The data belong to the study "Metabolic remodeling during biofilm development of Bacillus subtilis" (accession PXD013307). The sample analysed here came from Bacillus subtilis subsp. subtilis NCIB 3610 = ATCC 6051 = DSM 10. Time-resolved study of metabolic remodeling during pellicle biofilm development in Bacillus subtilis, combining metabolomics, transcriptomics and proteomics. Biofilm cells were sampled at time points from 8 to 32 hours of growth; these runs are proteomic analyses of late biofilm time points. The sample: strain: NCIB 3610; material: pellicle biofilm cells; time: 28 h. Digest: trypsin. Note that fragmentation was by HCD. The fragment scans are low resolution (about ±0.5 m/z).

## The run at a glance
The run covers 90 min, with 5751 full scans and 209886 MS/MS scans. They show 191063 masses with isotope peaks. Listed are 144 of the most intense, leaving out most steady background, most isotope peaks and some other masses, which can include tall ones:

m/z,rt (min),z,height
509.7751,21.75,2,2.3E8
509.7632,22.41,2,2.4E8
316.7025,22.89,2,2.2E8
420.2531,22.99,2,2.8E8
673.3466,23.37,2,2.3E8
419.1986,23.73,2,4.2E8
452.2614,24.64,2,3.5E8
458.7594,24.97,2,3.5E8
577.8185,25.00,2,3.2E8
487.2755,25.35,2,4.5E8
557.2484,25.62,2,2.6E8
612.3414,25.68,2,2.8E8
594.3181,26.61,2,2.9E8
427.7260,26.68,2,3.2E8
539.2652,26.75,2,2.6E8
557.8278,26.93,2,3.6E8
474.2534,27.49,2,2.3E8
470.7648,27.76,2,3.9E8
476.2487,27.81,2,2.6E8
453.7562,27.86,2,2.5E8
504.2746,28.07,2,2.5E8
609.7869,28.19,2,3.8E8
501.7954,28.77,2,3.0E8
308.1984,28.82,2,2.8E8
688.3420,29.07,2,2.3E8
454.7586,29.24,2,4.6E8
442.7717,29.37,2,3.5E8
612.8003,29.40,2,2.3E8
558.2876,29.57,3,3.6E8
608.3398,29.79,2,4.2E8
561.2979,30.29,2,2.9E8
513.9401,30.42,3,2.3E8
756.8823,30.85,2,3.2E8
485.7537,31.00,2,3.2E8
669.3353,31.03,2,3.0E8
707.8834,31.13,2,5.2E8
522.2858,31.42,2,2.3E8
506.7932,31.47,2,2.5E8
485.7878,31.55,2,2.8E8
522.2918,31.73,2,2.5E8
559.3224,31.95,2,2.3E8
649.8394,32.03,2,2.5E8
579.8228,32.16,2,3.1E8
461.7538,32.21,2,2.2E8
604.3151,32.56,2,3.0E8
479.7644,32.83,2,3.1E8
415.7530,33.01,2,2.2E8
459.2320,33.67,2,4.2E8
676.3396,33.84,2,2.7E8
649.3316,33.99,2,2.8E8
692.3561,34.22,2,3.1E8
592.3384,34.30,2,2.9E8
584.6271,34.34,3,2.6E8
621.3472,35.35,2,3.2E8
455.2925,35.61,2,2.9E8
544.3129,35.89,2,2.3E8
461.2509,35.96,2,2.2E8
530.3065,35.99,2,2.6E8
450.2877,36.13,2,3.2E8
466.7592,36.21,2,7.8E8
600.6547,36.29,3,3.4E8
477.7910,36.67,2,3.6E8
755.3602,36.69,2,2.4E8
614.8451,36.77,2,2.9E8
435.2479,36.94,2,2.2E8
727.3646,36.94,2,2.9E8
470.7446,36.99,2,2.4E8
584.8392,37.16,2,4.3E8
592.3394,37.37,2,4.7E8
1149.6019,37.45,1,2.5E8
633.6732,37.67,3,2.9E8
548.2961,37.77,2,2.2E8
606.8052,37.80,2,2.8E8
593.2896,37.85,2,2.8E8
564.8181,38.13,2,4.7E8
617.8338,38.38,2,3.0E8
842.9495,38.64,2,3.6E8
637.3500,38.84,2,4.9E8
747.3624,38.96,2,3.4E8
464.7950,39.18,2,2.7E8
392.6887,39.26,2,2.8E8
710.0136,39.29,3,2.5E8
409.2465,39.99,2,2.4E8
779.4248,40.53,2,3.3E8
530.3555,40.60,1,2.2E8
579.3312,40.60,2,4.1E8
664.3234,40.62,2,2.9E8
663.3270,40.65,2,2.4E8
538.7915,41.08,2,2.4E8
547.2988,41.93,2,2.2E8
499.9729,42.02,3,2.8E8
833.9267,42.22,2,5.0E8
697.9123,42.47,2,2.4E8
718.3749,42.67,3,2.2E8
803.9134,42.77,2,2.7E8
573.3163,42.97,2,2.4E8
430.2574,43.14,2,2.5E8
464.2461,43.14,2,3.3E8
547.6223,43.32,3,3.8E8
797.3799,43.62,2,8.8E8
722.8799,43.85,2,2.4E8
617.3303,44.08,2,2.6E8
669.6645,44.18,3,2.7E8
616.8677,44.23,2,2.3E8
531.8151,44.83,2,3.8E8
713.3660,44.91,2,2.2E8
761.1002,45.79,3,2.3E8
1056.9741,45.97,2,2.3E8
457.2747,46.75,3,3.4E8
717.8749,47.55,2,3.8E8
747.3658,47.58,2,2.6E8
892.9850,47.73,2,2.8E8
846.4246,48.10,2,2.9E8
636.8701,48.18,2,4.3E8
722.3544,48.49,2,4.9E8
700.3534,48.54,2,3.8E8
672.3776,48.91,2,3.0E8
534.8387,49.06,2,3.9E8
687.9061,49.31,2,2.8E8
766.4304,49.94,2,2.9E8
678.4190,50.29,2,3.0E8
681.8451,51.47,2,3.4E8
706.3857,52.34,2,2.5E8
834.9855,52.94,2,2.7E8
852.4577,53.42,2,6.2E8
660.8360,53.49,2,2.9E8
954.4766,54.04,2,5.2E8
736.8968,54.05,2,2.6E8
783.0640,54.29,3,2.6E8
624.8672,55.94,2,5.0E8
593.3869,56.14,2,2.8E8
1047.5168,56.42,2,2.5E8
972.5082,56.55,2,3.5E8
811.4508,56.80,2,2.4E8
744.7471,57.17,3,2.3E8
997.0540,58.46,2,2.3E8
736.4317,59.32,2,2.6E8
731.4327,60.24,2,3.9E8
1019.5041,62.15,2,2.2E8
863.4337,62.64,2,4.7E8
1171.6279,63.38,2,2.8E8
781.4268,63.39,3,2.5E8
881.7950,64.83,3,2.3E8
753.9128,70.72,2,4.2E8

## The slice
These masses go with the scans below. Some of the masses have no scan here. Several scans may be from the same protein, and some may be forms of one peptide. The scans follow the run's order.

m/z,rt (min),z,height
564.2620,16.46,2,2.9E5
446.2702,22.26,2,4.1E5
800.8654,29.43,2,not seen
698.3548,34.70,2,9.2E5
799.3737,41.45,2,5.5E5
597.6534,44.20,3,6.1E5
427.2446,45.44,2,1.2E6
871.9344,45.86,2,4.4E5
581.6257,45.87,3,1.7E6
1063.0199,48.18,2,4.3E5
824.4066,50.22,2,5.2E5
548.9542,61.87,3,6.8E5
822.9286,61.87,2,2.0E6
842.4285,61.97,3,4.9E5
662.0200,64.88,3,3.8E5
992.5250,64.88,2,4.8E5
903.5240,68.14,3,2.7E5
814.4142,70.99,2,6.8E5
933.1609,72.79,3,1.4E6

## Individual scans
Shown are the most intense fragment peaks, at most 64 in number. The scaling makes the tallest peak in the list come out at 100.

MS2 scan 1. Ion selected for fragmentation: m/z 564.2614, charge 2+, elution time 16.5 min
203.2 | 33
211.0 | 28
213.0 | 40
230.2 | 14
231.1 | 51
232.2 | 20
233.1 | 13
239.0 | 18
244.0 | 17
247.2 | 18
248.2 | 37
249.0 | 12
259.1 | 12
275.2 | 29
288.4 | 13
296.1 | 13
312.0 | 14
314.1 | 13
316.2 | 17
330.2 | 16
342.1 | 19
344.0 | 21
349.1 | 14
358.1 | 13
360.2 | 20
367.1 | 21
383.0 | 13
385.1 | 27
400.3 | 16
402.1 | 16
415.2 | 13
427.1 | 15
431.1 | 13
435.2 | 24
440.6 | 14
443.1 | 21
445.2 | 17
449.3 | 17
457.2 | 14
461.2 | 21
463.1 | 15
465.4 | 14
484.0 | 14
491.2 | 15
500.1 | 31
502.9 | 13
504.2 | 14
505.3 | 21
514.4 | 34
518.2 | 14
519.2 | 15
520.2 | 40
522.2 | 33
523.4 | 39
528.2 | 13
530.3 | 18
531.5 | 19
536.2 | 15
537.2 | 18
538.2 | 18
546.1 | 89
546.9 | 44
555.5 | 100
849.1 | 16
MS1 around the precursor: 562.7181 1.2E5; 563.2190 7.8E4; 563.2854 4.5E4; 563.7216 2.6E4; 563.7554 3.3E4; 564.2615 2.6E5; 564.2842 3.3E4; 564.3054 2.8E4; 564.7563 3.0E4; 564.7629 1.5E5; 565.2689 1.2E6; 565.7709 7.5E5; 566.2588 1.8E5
Interpretation: no peptide assigned

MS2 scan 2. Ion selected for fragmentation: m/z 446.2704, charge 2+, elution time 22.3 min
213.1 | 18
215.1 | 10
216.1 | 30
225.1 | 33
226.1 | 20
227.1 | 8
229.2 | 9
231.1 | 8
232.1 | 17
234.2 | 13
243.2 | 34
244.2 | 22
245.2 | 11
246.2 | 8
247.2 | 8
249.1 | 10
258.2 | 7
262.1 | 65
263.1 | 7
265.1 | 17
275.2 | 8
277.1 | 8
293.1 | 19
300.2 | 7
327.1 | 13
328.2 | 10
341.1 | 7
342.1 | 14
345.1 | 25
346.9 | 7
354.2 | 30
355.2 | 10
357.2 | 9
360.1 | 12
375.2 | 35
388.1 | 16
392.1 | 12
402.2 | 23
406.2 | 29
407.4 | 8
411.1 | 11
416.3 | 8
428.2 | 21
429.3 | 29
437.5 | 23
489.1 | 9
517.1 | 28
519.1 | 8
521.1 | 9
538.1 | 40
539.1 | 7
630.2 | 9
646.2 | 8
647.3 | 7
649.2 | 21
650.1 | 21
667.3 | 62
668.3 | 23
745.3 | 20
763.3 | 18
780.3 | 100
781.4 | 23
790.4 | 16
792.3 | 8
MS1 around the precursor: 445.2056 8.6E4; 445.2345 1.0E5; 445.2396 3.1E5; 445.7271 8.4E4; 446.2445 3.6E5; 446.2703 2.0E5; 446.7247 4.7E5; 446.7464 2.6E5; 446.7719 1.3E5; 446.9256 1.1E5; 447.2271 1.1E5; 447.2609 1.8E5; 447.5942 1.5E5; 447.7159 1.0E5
Interpretation: no confident match

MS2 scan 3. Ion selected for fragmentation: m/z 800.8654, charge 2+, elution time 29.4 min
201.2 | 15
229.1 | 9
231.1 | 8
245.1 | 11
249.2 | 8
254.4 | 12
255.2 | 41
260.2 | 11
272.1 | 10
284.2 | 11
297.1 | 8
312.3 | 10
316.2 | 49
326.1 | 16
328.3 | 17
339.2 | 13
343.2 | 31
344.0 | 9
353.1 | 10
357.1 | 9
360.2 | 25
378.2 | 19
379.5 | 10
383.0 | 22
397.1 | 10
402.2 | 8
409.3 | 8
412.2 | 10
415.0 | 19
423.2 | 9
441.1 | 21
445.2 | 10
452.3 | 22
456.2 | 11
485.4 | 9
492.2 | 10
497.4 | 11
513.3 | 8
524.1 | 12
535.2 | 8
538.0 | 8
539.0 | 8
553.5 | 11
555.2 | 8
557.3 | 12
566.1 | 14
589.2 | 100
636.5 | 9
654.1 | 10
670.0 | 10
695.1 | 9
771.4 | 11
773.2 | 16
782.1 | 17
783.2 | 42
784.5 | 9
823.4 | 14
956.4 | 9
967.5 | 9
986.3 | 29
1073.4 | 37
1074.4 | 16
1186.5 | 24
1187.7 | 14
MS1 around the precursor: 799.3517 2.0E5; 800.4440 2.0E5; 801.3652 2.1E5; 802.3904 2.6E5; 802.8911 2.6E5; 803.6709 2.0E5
Interpretation: ADEVLSYQENGGYR - secure, 99%
Source protein: Glycogen phosphorylase (glgP, P39123)
Labelled peaks:
316.2 b3
378.2 y3-NH3
397.1 b4-H2O
412.2 y7 2+
415.0 b4
452.3 y4
566.1 y5
695.1 y6
823.4 y7
986.3 y8
1073.4 y9
1074.4 y9 isotope
1186.5 y10
1187.7 y10 isotope

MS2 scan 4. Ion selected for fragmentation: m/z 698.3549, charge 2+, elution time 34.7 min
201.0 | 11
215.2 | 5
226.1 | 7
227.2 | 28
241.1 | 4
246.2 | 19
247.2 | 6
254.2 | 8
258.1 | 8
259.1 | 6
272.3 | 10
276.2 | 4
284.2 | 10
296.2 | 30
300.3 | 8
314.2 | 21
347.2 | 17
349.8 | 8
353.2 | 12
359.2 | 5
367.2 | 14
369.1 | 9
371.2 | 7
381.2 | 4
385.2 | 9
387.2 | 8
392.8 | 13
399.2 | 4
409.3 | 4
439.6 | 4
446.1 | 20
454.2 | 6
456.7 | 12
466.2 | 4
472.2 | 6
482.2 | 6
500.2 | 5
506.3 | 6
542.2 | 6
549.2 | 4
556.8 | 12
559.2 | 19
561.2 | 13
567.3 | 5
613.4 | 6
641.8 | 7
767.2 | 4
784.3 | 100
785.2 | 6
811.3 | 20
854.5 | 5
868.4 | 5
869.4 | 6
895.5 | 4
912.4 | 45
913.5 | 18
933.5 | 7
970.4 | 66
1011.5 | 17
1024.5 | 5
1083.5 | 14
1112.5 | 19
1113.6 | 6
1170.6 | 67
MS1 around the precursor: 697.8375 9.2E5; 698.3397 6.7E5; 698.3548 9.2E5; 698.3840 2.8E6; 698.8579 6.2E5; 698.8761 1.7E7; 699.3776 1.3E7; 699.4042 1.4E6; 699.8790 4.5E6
Interpretation: EEIGLTTDQYVK - favoured, 70% / LIEQDVSPHMAR - outside chance, 5%
More than one peptide fits the precursor and some of the fragments.
Source protein: Holliday junction branch migration complex subunit RuvA (ruvA, O05392), if the peptide is right
Labelled peaks (best match):
241.1 b2-H2O
246.2 y2
409.3 y3
542.2 b5
854.5 y7
970.4 b9-NH3
1024.5 y9

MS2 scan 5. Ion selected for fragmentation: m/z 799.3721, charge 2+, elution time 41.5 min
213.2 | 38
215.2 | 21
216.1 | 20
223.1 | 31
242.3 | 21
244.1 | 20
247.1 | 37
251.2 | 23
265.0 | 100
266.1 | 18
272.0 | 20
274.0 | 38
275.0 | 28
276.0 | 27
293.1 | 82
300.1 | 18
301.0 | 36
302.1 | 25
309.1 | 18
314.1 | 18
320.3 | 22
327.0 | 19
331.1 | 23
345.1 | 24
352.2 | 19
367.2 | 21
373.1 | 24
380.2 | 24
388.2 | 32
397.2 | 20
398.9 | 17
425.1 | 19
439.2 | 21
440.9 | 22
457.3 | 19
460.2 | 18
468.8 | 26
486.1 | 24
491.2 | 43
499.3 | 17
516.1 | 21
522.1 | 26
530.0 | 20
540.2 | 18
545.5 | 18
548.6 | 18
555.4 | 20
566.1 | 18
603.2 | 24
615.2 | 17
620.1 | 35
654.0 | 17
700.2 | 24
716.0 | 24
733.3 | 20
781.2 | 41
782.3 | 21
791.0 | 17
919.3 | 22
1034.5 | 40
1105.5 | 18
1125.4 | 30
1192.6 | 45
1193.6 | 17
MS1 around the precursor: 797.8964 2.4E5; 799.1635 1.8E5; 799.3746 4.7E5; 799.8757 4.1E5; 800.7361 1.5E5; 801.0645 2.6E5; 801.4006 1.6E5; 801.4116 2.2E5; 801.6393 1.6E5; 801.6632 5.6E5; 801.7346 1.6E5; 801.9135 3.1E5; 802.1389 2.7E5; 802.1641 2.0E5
Interpretation: EYISADWIETNEK - secure, 99%
Source protein: Glycogen phosphorylase (glgP, P39123)
Labelled peaks:
265.0 a2
293.1 b2
367.2 y6 2+
373.1 y3-NH3
388.2 b3-H2O
460.2 y7 2+
491.2 y4
603.2 y5-NH3
620.1 y5
733.3 y6
919.3 y7
1034.5 y8
1105.5 y9
1192.6 y10
1193.6 y10 isotope

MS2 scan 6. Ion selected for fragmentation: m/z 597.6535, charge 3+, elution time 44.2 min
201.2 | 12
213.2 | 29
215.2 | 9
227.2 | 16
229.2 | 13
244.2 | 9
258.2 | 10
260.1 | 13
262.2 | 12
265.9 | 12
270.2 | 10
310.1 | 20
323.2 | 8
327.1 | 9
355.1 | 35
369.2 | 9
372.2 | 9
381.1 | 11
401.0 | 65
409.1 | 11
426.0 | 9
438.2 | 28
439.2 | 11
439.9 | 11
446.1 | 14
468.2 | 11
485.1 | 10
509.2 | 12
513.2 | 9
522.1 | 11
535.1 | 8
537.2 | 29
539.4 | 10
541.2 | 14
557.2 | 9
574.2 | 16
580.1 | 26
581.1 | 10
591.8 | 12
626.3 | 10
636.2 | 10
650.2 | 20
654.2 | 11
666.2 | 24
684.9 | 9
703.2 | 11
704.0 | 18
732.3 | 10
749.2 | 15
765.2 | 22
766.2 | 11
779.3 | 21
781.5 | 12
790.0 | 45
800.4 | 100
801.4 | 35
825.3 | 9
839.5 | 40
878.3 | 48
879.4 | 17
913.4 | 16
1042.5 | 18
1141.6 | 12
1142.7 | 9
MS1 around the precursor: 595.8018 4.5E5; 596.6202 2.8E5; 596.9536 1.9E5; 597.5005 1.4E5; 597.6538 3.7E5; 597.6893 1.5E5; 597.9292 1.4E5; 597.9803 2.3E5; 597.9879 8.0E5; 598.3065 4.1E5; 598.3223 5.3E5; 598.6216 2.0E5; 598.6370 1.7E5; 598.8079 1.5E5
Interpretation: IVDGHQVELPEQWLK - secure, 99%
Source protein: Glycogen phosphorylase (glgP, P39123)
Labelled peaks:
213.2 b2
260.1 y2
310.1 b3-H2O
401.0 y6 2+
439.9 b8 2+
446.1 y3
522.1 b5
557.2 y4-NH3
574.2 y4
591.8 precursor-H2O 3+
650.2 b6
703.2 y5
704.0 y11 2+
749.2 b7
790.0 y13 2+
800.4 y6
801.4 y6 isotope
839.5 y14 2+
878.3 b8
879.4 b8 isotope
913.4 y7
1042.5 y8
1141.6 y9
1142.7 y9 isotope

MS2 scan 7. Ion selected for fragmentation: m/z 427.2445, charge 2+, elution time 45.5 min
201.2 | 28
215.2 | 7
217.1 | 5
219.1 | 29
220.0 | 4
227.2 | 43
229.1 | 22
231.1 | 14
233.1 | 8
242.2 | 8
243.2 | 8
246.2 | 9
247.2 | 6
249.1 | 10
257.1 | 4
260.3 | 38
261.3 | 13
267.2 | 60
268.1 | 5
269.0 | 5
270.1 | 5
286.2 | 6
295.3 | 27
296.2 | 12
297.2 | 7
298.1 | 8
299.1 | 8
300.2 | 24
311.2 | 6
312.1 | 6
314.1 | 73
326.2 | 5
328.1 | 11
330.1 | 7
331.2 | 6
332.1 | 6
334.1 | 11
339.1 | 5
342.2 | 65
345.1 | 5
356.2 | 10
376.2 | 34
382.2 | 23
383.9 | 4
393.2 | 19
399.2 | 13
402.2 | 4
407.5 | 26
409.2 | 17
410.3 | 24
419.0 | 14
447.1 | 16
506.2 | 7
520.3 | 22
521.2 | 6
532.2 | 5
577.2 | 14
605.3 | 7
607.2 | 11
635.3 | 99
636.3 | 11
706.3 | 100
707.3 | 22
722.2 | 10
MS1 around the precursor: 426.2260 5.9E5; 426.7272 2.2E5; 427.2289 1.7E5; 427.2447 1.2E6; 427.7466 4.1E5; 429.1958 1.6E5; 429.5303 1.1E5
Interpretation: FADLFLK - secure, 98%
Source protein: Glycogen phosphorylase (glgP, P39123)
Labelled peaks:
219.1 b2
242.2 y2-H2O
260.3 y2
334.1 b3
447.1 b4
520.3 y4
521.2 y4 isotope
635.3 y5
636.3 y5 isotope
706.3 y6

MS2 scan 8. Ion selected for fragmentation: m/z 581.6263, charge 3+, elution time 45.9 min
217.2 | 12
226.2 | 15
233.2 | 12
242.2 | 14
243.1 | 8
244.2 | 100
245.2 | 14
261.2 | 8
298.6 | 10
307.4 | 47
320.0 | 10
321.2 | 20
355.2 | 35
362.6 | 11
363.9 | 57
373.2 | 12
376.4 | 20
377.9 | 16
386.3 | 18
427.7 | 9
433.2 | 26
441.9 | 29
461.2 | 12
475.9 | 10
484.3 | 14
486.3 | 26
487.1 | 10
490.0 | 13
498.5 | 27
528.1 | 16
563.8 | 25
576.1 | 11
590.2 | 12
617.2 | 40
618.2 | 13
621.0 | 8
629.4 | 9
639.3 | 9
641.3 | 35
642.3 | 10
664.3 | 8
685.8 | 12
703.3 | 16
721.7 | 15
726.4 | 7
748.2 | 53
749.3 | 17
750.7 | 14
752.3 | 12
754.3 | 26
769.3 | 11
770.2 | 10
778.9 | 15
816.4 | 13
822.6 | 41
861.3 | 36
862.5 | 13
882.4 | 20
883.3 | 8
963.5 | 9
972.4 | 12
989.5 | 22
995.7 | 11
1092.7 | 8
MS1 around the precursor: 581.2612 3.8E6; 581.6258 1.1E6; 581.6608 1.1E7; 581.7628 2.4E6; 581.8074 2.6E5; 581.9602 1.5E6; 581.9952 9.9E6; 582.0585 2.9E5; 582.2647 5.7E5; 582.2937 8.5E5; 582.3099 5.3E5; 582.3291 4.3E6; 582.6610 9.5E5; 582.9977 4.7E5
Interpretation: YTDNM[Oxidation]IQLFHLFGK - probable, 90%
Source protein: Ethanolamine permease (eutH, A0A164Z5B3)
Labelled peaks:
441.9 b7 2+
498.5 b8 2+
641.3 b5
642.3 b5 isotope
726.4 a6
748.2 y6
749.3 y6 isotope
754.3 b6
861.3 y7
862.5 y7 isotope
882.4 b7
883.3 b7 isotope
989.5 y8

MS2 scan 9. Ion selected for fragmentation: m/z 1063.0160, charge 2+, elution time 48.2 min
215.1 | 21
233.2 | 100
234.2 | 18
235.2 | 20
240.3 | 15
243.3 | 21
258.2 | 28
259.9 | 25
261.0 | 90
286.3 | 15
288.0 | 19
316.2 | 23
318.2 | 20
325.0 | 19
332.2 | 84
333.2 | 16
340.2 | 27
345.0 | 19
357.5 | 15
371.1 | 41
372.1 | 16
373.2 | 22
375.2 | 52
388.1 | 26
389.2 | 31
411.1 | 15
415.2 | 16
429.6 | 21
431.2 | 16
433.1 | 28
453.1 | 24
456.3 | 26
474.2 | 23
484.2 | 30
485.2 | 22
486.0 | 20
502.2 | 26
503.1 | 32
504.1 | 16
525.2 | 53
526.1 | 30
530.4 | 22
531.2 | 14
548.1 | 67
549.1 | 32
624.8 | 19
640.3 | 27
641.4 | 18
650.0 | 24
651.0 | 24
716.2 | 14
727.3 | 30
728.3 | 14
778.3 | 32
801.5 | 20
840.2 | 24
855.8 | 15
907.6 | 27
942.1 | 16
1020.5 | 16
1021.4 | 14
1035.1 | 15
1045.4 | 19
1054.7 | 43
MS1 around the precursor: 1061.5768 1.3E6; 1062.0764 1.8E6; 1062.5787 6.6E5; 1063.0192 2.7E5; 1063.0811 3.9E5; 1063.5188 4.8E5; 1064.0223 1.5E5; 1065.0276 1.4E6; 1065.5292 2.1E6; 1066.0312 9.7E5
Interpretation: LEPYATDPAFIEQFQNNK - secure, 99%
Source protein: Glycogen phosphorylase (glgP, P39123)
Labelled peaks:
215.1 a2
261.0 y2
340.2 b3
375.2 y3
503.1 y4 or b4
778.3 y6
942.1 y16 2+
1020.5 y8

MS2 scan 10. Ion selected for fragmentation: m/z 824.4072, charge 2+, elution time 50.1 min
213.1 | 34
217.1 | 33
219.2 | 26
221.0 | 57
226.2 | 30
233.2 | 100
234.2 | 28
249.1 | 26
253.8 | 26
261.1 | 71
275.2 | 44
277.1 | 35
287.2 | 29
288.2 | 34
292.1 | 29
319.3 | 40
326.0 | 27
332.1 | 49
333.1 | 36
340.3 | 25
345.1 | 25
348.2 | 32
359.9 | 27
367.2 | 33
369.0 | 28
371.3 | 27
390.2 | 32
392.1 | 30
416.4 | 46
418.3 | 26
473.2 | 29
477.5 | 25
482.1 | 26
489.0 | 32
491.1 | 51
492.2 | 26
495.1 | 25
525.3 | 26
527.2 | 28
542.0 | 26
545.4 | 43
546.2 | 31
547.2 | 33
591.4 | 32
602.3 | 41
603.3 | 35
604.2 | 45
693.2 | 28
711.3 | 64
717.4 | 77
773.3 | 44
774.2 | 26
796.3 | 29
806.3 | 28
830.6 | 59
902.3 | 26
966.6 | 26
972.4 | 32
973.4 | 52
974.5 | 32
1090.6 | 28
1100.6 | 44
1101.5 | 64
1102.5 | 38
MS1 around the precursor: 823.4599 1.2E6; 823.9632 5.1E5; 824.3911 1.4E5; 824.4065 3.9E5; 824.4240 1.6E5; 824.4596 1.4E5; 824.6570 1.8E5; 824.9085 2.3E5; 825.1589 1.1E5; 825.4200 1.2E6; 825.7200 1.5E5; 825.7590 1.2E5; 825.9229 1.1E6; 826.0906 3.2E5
Interpretation: unassigned

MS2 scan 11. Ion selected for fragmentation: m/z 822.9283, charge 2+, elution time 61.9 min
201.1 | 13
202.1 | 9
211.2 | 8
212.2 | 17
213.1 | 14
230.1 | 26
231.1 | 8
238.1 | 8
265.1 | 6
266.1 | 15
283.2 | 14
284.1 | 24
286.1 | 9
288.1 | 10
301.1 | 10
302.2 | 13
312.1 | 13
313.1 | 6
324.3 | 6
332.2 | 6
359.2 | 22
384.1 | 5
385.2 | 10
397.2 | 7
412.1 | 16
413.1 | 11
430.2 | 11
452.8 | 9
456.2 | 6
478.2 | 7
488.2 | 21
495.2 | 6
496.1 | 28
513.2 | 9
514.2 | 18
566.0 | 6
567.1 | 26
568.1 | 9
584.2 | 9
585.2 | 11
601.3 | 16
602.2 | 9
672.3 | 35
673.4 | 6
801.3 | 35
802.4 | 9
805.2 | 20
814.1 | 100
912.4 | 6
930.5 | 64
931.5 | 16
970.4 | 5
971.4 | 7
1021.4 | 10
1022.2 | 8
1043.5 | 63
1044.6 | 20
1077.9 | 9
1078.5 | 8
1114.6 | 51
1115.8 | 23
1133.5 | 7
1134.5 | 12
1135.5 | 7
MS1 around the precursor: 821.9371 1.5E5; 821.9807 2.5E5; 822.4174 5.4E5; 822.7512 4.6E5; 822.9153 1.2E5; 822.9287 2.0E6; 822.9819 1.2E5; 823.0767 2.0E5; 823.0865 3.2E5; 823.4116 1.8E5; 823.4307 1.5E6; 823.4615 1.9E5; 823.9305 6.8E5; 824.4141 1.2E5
Interpretation: QTAETALEEALEALR - secure, 99%
Source protein: Holliday junction branch migration complex subunit RuvA (ruvA, O05392)
Labelled peaks:
230.1 b2
284.1 b3-NH3
288.1 y2
301.1 b3
359.2 y3
412.1 b4-H2O
430.2 b4
488.2 y4
513.2 b5-H2O or y9-H2O 2+
514.2 b5-NH3
584.2 b6-H2O
585.2 b6-NH3
601.3 y5
602.2 b6
672.3 y6
673.4 y6 isotope
801.3 y7
802.4 y7 isotope
814.1 precursor-H2O 2+
912.4 y8-H2O
930.5 y8
931.5 y8 isotope
1043.5 y9
1044.6 y9 isotope
1114.6 y10

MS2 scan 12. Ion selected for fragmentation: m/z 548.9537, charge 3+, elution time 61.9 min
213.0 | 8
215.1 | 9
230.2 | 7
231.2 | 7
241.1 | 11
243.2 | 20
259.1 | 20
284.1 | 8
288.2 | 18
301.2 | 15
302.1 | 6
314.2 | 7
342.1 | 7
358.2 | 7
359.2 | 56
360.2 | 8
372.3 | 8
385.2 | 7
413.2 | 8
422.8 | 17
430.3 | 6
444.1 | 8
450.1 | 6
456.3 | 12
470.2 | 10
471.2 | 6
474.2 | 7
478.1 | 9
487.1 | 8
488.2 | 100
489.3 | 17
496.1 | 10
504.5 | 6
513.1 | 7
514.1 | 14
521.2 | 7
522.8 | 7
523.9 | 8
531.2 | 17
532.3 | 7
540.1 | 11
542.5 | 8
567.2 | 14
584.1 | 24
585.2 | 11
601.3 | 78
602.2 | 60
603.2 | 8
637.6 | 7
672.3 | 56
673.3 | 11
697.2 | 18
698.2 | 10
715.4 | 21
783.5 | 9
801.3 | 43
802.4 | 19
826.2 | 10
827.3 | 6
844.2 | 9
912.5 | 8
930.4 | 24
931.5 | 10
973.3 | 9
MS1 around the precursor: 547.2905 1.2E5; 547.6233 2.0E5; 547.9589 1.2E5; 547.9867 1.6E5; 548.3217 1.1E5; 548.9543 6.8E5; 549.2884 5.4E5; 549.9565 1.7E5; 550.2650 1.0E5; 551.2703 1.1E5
The same neutral mass as scan 11, at another charge and at about the same time. Recurring here: that scan's b4, y2, y3, y4, y5, y6, y7 and y8.
Interpretation: QTAETALEEALEALR - secure, 99%
Source protein: Holliday junction branch migration complex subunit RuvA (ruvA, O05392)
Labelled peaks:
213.0 b2-NH3
230.2 b2
284.1 b3-NH3
288.2 y2
301.2 b3
342.1 y3-NH3
358.2 b7 2+
359.2 y3
360.2 y3 isotope
413.2 b4-NH3
422.8 b8 2+
430.3 b4
470.2 y4-H2O
487.1 b9 2+
488.2 y4
489.3 y4 isotope
531.2 b5
532.3 b5 isotope
601.3 y5
672.3 y6
673.3 y6 isotope
715.4 b7
801.3 y7
802.4 y7 isotope
844.2 b8
930.4 y8
931.5 y8 isotope
973.3 b9

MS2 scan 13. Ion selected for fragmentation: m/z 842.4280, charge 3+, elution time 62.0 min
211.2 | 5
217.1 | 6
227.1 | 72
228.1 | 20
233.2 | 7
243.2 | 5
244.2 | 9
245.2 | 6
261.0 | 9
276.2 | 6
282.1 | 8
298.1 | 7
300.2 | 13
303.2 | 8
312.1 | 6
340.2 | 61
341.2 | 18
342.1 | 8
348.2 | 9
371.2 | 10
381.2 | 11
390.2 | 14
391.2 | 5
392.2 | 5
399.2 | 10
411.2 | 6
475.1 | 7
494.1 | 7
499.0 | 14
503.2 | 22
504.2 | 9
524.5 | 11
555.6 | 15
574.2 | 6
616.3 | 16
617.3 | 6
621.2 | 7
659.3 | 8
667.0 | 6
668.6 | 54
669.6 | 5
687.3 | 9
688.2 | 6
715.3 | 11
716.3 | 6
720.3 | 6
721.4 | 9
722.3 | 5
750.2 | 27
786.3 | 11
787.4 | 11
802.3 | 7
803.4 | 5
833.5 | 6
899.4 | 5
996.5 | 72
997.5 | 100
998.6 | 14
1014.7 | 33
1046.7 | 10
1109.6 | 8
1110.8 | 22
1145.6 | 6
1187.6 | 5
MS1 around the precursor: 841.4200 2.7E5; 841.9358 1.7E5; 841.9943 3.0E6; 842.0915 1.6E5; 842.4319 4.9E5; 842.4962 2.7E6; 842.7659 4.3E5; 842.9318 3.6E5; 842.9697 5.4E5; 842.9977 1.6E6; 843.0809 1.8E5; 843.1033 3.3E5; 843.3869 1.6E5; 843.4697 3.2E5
Interpretation: LADVVPEMIENLFNHEERLEK - probable, 90%
Source protein: Holliday junction branch migration complex subunit RuvA (ruvA, O05392)
Labelled peaks:
276.2 y2
282.1 b3-H2O
300.2 b3
371.2 y3-H2O or a4
381.2 b4-H2O
399.2 b4
715.3 y11 2+
786.3 y6-NH3
1014.7 y16 2+

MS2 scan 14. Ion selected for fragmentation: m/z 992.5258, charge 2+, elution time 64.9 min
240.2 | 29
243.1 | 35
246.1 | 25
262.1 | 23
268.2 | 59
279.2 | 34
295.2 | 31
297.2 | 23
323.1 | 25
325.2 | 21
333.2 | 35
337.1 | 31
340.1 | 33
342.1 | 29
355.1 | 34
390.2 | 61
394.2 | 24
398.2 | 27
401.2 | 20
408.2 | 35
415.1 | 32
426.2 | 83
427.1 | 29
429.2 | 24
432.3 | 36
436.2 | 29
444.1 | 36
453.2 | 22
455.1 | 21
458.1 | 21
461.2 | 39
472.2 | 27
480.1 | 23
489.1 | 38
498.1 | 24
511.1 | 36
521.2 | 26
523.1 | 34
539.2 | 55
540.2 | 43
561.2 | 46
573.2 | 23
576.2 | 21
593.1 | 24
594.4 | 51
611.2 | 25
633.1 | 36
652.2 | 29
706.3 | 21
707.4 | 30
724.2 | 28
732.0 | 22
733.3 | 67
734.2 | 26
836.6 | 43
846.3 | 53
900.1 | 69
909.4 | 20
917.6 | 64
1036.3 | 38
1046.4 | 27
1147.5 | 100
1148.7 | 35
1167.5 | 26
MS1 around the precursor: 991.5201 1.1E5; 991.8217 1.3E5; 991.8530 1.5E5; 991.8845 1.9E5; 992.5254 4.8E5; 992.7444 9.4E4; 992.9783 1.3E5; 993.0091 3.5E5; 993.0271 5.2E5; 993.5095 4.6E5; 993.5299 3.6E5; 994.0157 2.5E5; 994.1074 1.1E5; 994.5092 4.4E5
Interpretation: ANPGLSAIITEAIGDEWVK - secure, 99%
Source protein: Glycogen phosphorylase (glgP, P39123)
Labelled peaks:
246.1 y2
323.1 b4-NH3
340.1 b4
432.3 y3
436.2 b5-NH3
453.2 b5
523.1 b6-NH3
561.2 y4
593.1 b7-H2O
611.2 b7
706.3 b8-H2O
707.4 b8-NH3
724.2 b8
733.3 y6
734.2 y6 isotope
846.3 y7
900.1 y17 2+
917.6 y8
1046.4 y9
1147.5 y10
1148.7 y10 isotope

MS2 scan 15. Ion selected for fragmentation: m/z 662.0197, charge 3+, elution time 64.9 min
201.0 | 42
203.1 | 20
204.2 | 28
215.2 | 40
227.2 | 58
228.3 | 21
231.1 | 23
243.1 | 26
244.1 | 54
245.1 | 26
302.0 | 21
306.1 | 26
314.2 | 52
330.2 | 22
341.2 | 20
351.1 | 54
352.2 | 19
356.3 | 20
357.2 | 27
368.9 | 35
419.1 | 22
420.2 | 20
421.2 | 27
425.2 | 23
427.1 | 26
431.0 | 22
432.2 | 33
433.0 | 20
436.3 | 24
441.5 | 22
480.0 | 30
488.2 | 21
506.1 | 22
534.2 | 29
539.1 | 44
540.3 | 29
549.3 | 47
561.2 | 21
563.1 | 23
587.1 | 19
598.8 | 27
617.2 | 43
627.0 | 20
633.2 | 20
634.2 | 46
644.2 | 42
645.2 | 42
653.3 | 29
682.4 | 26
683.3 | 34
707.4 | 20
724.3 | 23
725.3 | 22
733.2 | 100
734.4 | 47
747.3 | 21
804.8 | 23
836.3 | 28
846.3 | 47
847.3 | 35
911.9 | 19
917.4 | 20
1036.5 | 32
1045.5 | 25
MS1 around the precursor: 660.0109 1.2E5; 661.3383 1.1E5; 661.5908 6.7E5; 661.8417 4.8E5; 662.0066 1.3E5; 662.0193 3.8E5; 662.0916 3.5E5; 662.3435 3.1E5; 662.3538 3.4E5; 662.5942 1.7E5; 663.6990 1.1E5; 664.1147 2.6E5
Same neutral mass as scan 14, at another charge and at about the same time. The peaks in common include scan 14's b8, y3, y4, y6, y7 and y8.
Interpretation: ANPGLSAIITEAIGDEWVK - probable, 90%
Source protein: Glycogen phosphorylase (glgP, P39123)
Labelled peaks:
419.1 b9 2+
425.2 a5
432.2 y3
534.2 b11 2+
561.2 y4
617.2 b13-H2O 2+
707.4 b8-NH3
724.3 b8
733.2 y6
734.4 y6 isotope
846.3 y7
917.4 y8

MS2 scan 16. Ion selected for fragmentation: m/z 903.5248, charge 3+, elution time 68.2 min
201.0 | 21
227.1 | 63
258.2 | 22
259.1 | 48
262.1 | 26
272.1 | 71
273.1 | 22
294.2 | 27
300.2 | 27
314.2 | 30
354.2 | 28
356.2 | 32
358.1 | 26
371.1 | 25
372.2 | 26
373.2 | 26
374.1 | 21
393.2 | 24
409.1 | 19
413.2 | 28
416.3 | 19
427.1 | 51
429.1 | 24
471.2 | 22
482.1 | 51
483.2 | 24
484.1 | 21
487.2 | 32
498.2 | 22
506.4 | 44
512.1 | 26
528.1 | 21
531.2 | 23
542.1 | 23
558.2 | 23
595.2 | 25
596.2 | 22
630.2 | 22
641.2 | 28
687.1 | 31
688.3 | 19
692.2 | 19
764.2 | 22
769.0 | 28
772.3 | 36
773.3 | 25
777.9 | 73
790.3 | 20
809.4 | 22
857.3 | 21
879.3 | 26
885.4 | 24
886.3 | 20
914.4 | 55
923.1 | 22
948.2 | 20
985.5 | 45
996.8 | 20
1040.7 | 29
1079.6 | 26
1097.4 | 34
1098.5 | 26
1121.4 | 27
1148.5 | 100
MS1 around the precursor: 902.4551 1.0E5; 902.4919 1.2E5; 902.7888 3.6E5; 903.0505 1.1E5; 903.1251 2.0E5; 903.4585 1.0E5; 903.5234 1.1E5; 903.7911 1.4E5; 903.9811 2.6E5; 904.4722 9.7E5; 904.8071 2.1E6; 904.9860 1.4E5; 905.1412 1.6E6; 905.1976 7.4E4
Interpretation: GSVETAGITIGQNLTPALKVVATVIQK - uncertain, 45%
Source protein: Phage tail tape measure protein (zpaZ, S5DW07), if the peptide is right
Labelled peaks:
258.2 y2-NH3
487.2 y4
985.5 y9

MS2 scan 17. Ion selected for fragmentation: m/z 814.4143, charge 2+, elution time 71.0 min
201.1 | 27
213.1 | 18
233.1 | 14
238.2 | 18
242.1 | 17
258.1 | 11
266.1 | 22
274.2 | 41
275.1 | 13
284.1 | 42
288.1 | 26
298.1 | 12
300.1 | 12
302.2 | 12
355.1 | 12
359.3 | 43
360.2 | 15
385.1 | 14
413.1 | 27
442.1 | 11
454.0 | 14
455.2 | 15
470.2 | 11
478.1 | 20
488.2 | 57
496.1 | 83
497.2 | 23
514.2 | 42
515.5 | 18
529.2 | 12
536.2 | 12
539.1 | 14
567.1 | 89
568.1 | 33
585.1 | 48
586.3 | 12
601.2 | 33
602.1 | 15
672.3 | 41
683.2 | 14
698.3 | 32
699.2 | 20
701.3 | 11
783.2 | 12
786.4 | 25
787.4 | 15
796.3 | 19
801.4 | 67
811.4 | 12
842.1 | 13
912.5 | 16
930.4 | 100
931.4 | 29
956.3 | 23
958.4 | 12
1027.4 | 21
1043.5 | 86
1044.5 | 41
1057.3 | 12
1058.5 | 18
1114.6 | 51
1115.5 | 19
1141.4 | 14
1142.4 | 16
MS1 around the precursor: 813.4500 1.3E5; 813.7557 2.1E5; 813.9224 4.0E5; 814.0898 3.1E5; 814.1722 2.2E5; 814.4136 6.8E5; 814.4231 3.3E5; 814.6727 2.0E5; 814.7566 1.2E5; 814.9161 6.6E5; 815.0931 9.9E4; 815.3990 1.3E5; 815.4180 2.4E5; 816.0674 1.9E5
Compared with scan 12, this peptide measures about 17.03 Da lighter. The peaks in common include scan 12's y2, y3, y4, y5, y6, y7 and y8. Shifted by that mass: scan 12's b2 to 213.1, b3 to 284.1, b4 to 413.1, b5 to 514.2, b7 to 698.3.
Interpretation: [Gln->pyro-Glu]-QTAETALEEALEALR - secure, 99%
Source protein: Holliday junction branch migration complex subunit RuvA (ruvA, O05392)
Labelled peaks:
213.1 b2
266.1 b3-H2O
284.1 b3
288.1 y2
359.3 y3
360.2 y3 isotope
385.1 a4
413.1 b4
470.2 y4-H2O
488.2 y4
496.1 b5-H2O
514.2 b5
567.1 b6-H2O
568.1 b6-H2O isotope
585.1 b6
586.3 b6 isotope
601.2 y5
602.1 y5 isotope
672.3 y6
698.3 b7
801.4 y7
930.4 y8
931.4 y8 isotope
956.3 b9
1027.4 b10
1043.5 y9
1044.5 y9 isotope
1114.6 y10
1115.5 y10 isotope

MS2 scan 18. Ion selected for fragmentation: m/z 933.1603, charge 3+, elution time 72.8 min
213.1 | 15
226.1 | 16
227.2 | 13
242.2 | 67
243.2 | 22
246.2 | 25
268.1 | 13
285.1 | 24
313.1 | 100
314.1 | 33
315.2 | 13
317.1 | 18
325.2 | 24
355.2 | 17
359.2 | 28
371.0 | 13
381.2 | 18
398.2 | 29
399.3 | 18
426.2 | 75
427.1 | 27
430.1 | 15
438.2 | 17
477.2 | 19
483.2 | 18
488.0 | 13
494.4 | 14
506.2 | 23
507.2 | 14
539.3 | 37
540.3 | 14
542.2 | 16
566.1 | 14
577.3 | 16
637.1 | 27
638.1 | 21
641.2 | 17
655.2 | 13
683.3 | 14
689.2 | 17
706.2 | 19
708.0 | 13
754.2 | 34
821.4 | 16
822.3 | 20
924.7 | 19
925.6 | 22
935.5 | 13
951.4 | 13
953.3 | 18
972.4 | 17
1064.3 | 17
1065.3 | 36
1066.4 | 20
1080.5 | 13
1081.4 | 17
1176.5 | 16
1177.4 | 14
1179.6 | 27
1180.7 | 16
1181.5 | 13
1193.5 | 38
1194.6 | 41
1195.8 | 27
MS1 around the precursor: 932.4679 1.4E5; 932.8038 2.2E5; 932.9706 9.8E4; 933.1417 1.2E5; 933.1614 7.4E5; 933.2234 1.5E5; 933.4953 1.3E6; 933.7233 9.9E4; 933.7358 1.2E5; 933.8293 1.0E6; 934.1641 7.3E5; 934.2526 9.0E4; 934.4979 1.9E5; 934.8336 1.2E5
Interpretation: GALAILGSGDPGAVIQAIENEDEAFLVK - secure, 99%
Source protein: Holliday junction branch migration complex subunit RuvA (ruvA, O05392)
Labelled peaks:
242.2 b3
246.2 y2
313.1 b4
359.2 y3
398.2 a5
426.2 b5
427.1 b5 isotope
506.2 y4
539.3 b6
540.3 b6 isotope
577.3 y5
821.4 y7
924.7 b20 2+
972.4 y18 2+
1080.5 b13
1176.5 y10-NH3
1177.4 y10-NH3 isotope
1179.6 b14
1180.7 b14 isotope
1193.5 y10

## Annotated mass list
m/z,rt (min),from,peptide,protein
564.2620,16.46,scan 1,unlabelled,-
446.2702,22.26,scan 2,unlabelled,-
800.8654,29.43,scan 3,ADEVLSYQENGGYR,glgP
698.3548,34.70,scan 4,EEIGLTTDQYVK (uncertain),"ruvA, if the peptide is right"
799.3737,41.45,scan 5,EYISADWIETNEK,glgP
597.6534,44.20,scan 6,IVDGHQVELPEQWLK,glgP
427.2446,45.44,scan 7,FADLFLK,glgP
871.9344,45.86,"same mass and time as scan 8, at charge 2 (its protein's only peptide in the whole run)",YTDNM[Oxidation]IQLFHLFGK,eutH (rests on one peptide)
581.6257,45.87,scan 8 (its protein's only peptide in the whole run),YTDNM[Oxidation]IQLFHLFGK,eutH (rests on one peptide)
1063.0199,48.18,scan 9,LEPYATDPAFIEQFQNNK,glgP
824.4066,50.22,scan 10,unlabelled,-
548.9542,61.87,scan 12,QTAETALEEALEALR,ruvA
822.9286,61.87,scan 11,QTAETALEEALEALR,ruvA
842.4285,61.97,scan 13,LADVVPEMIENLFNHEERLEK,ruvA
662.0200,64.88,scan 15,ANPGLSAIITEAIGDEWVK,glgP
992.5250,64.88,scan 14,ANPGLSAIITEAIGDEWVK,glgP
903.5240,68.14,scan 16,GSVETAGITIGQNLTPALKVVATVIQK (only a guess),"zpaZ, if the peptide is right"
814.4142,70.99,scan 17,[Gln->pyro-Glu]-QTAETALEEALEALR,ruvA
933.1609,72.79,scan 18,GALAILGSGDPGAVIQAIENEDEAFLVK,ruvA

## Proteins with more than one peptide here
- Scans 3, 5, 6, 7, 9, 14 and 15: 6 peptides of Glycogen phosphorylase (glgP, P39123). These scans cover residues 8-14, 42-54, 151-165, 461-479, 487-504 and 681-694 of its 798 residues.
- Scans 11, 12, 13, 17 and 18: 3 peptides of Holliday junction branch migration complex subunit RuvA (ruvA, O05392). These scans cover residues 82-109 and 129-164 of its 201 residues. Scan 4 may belong here too.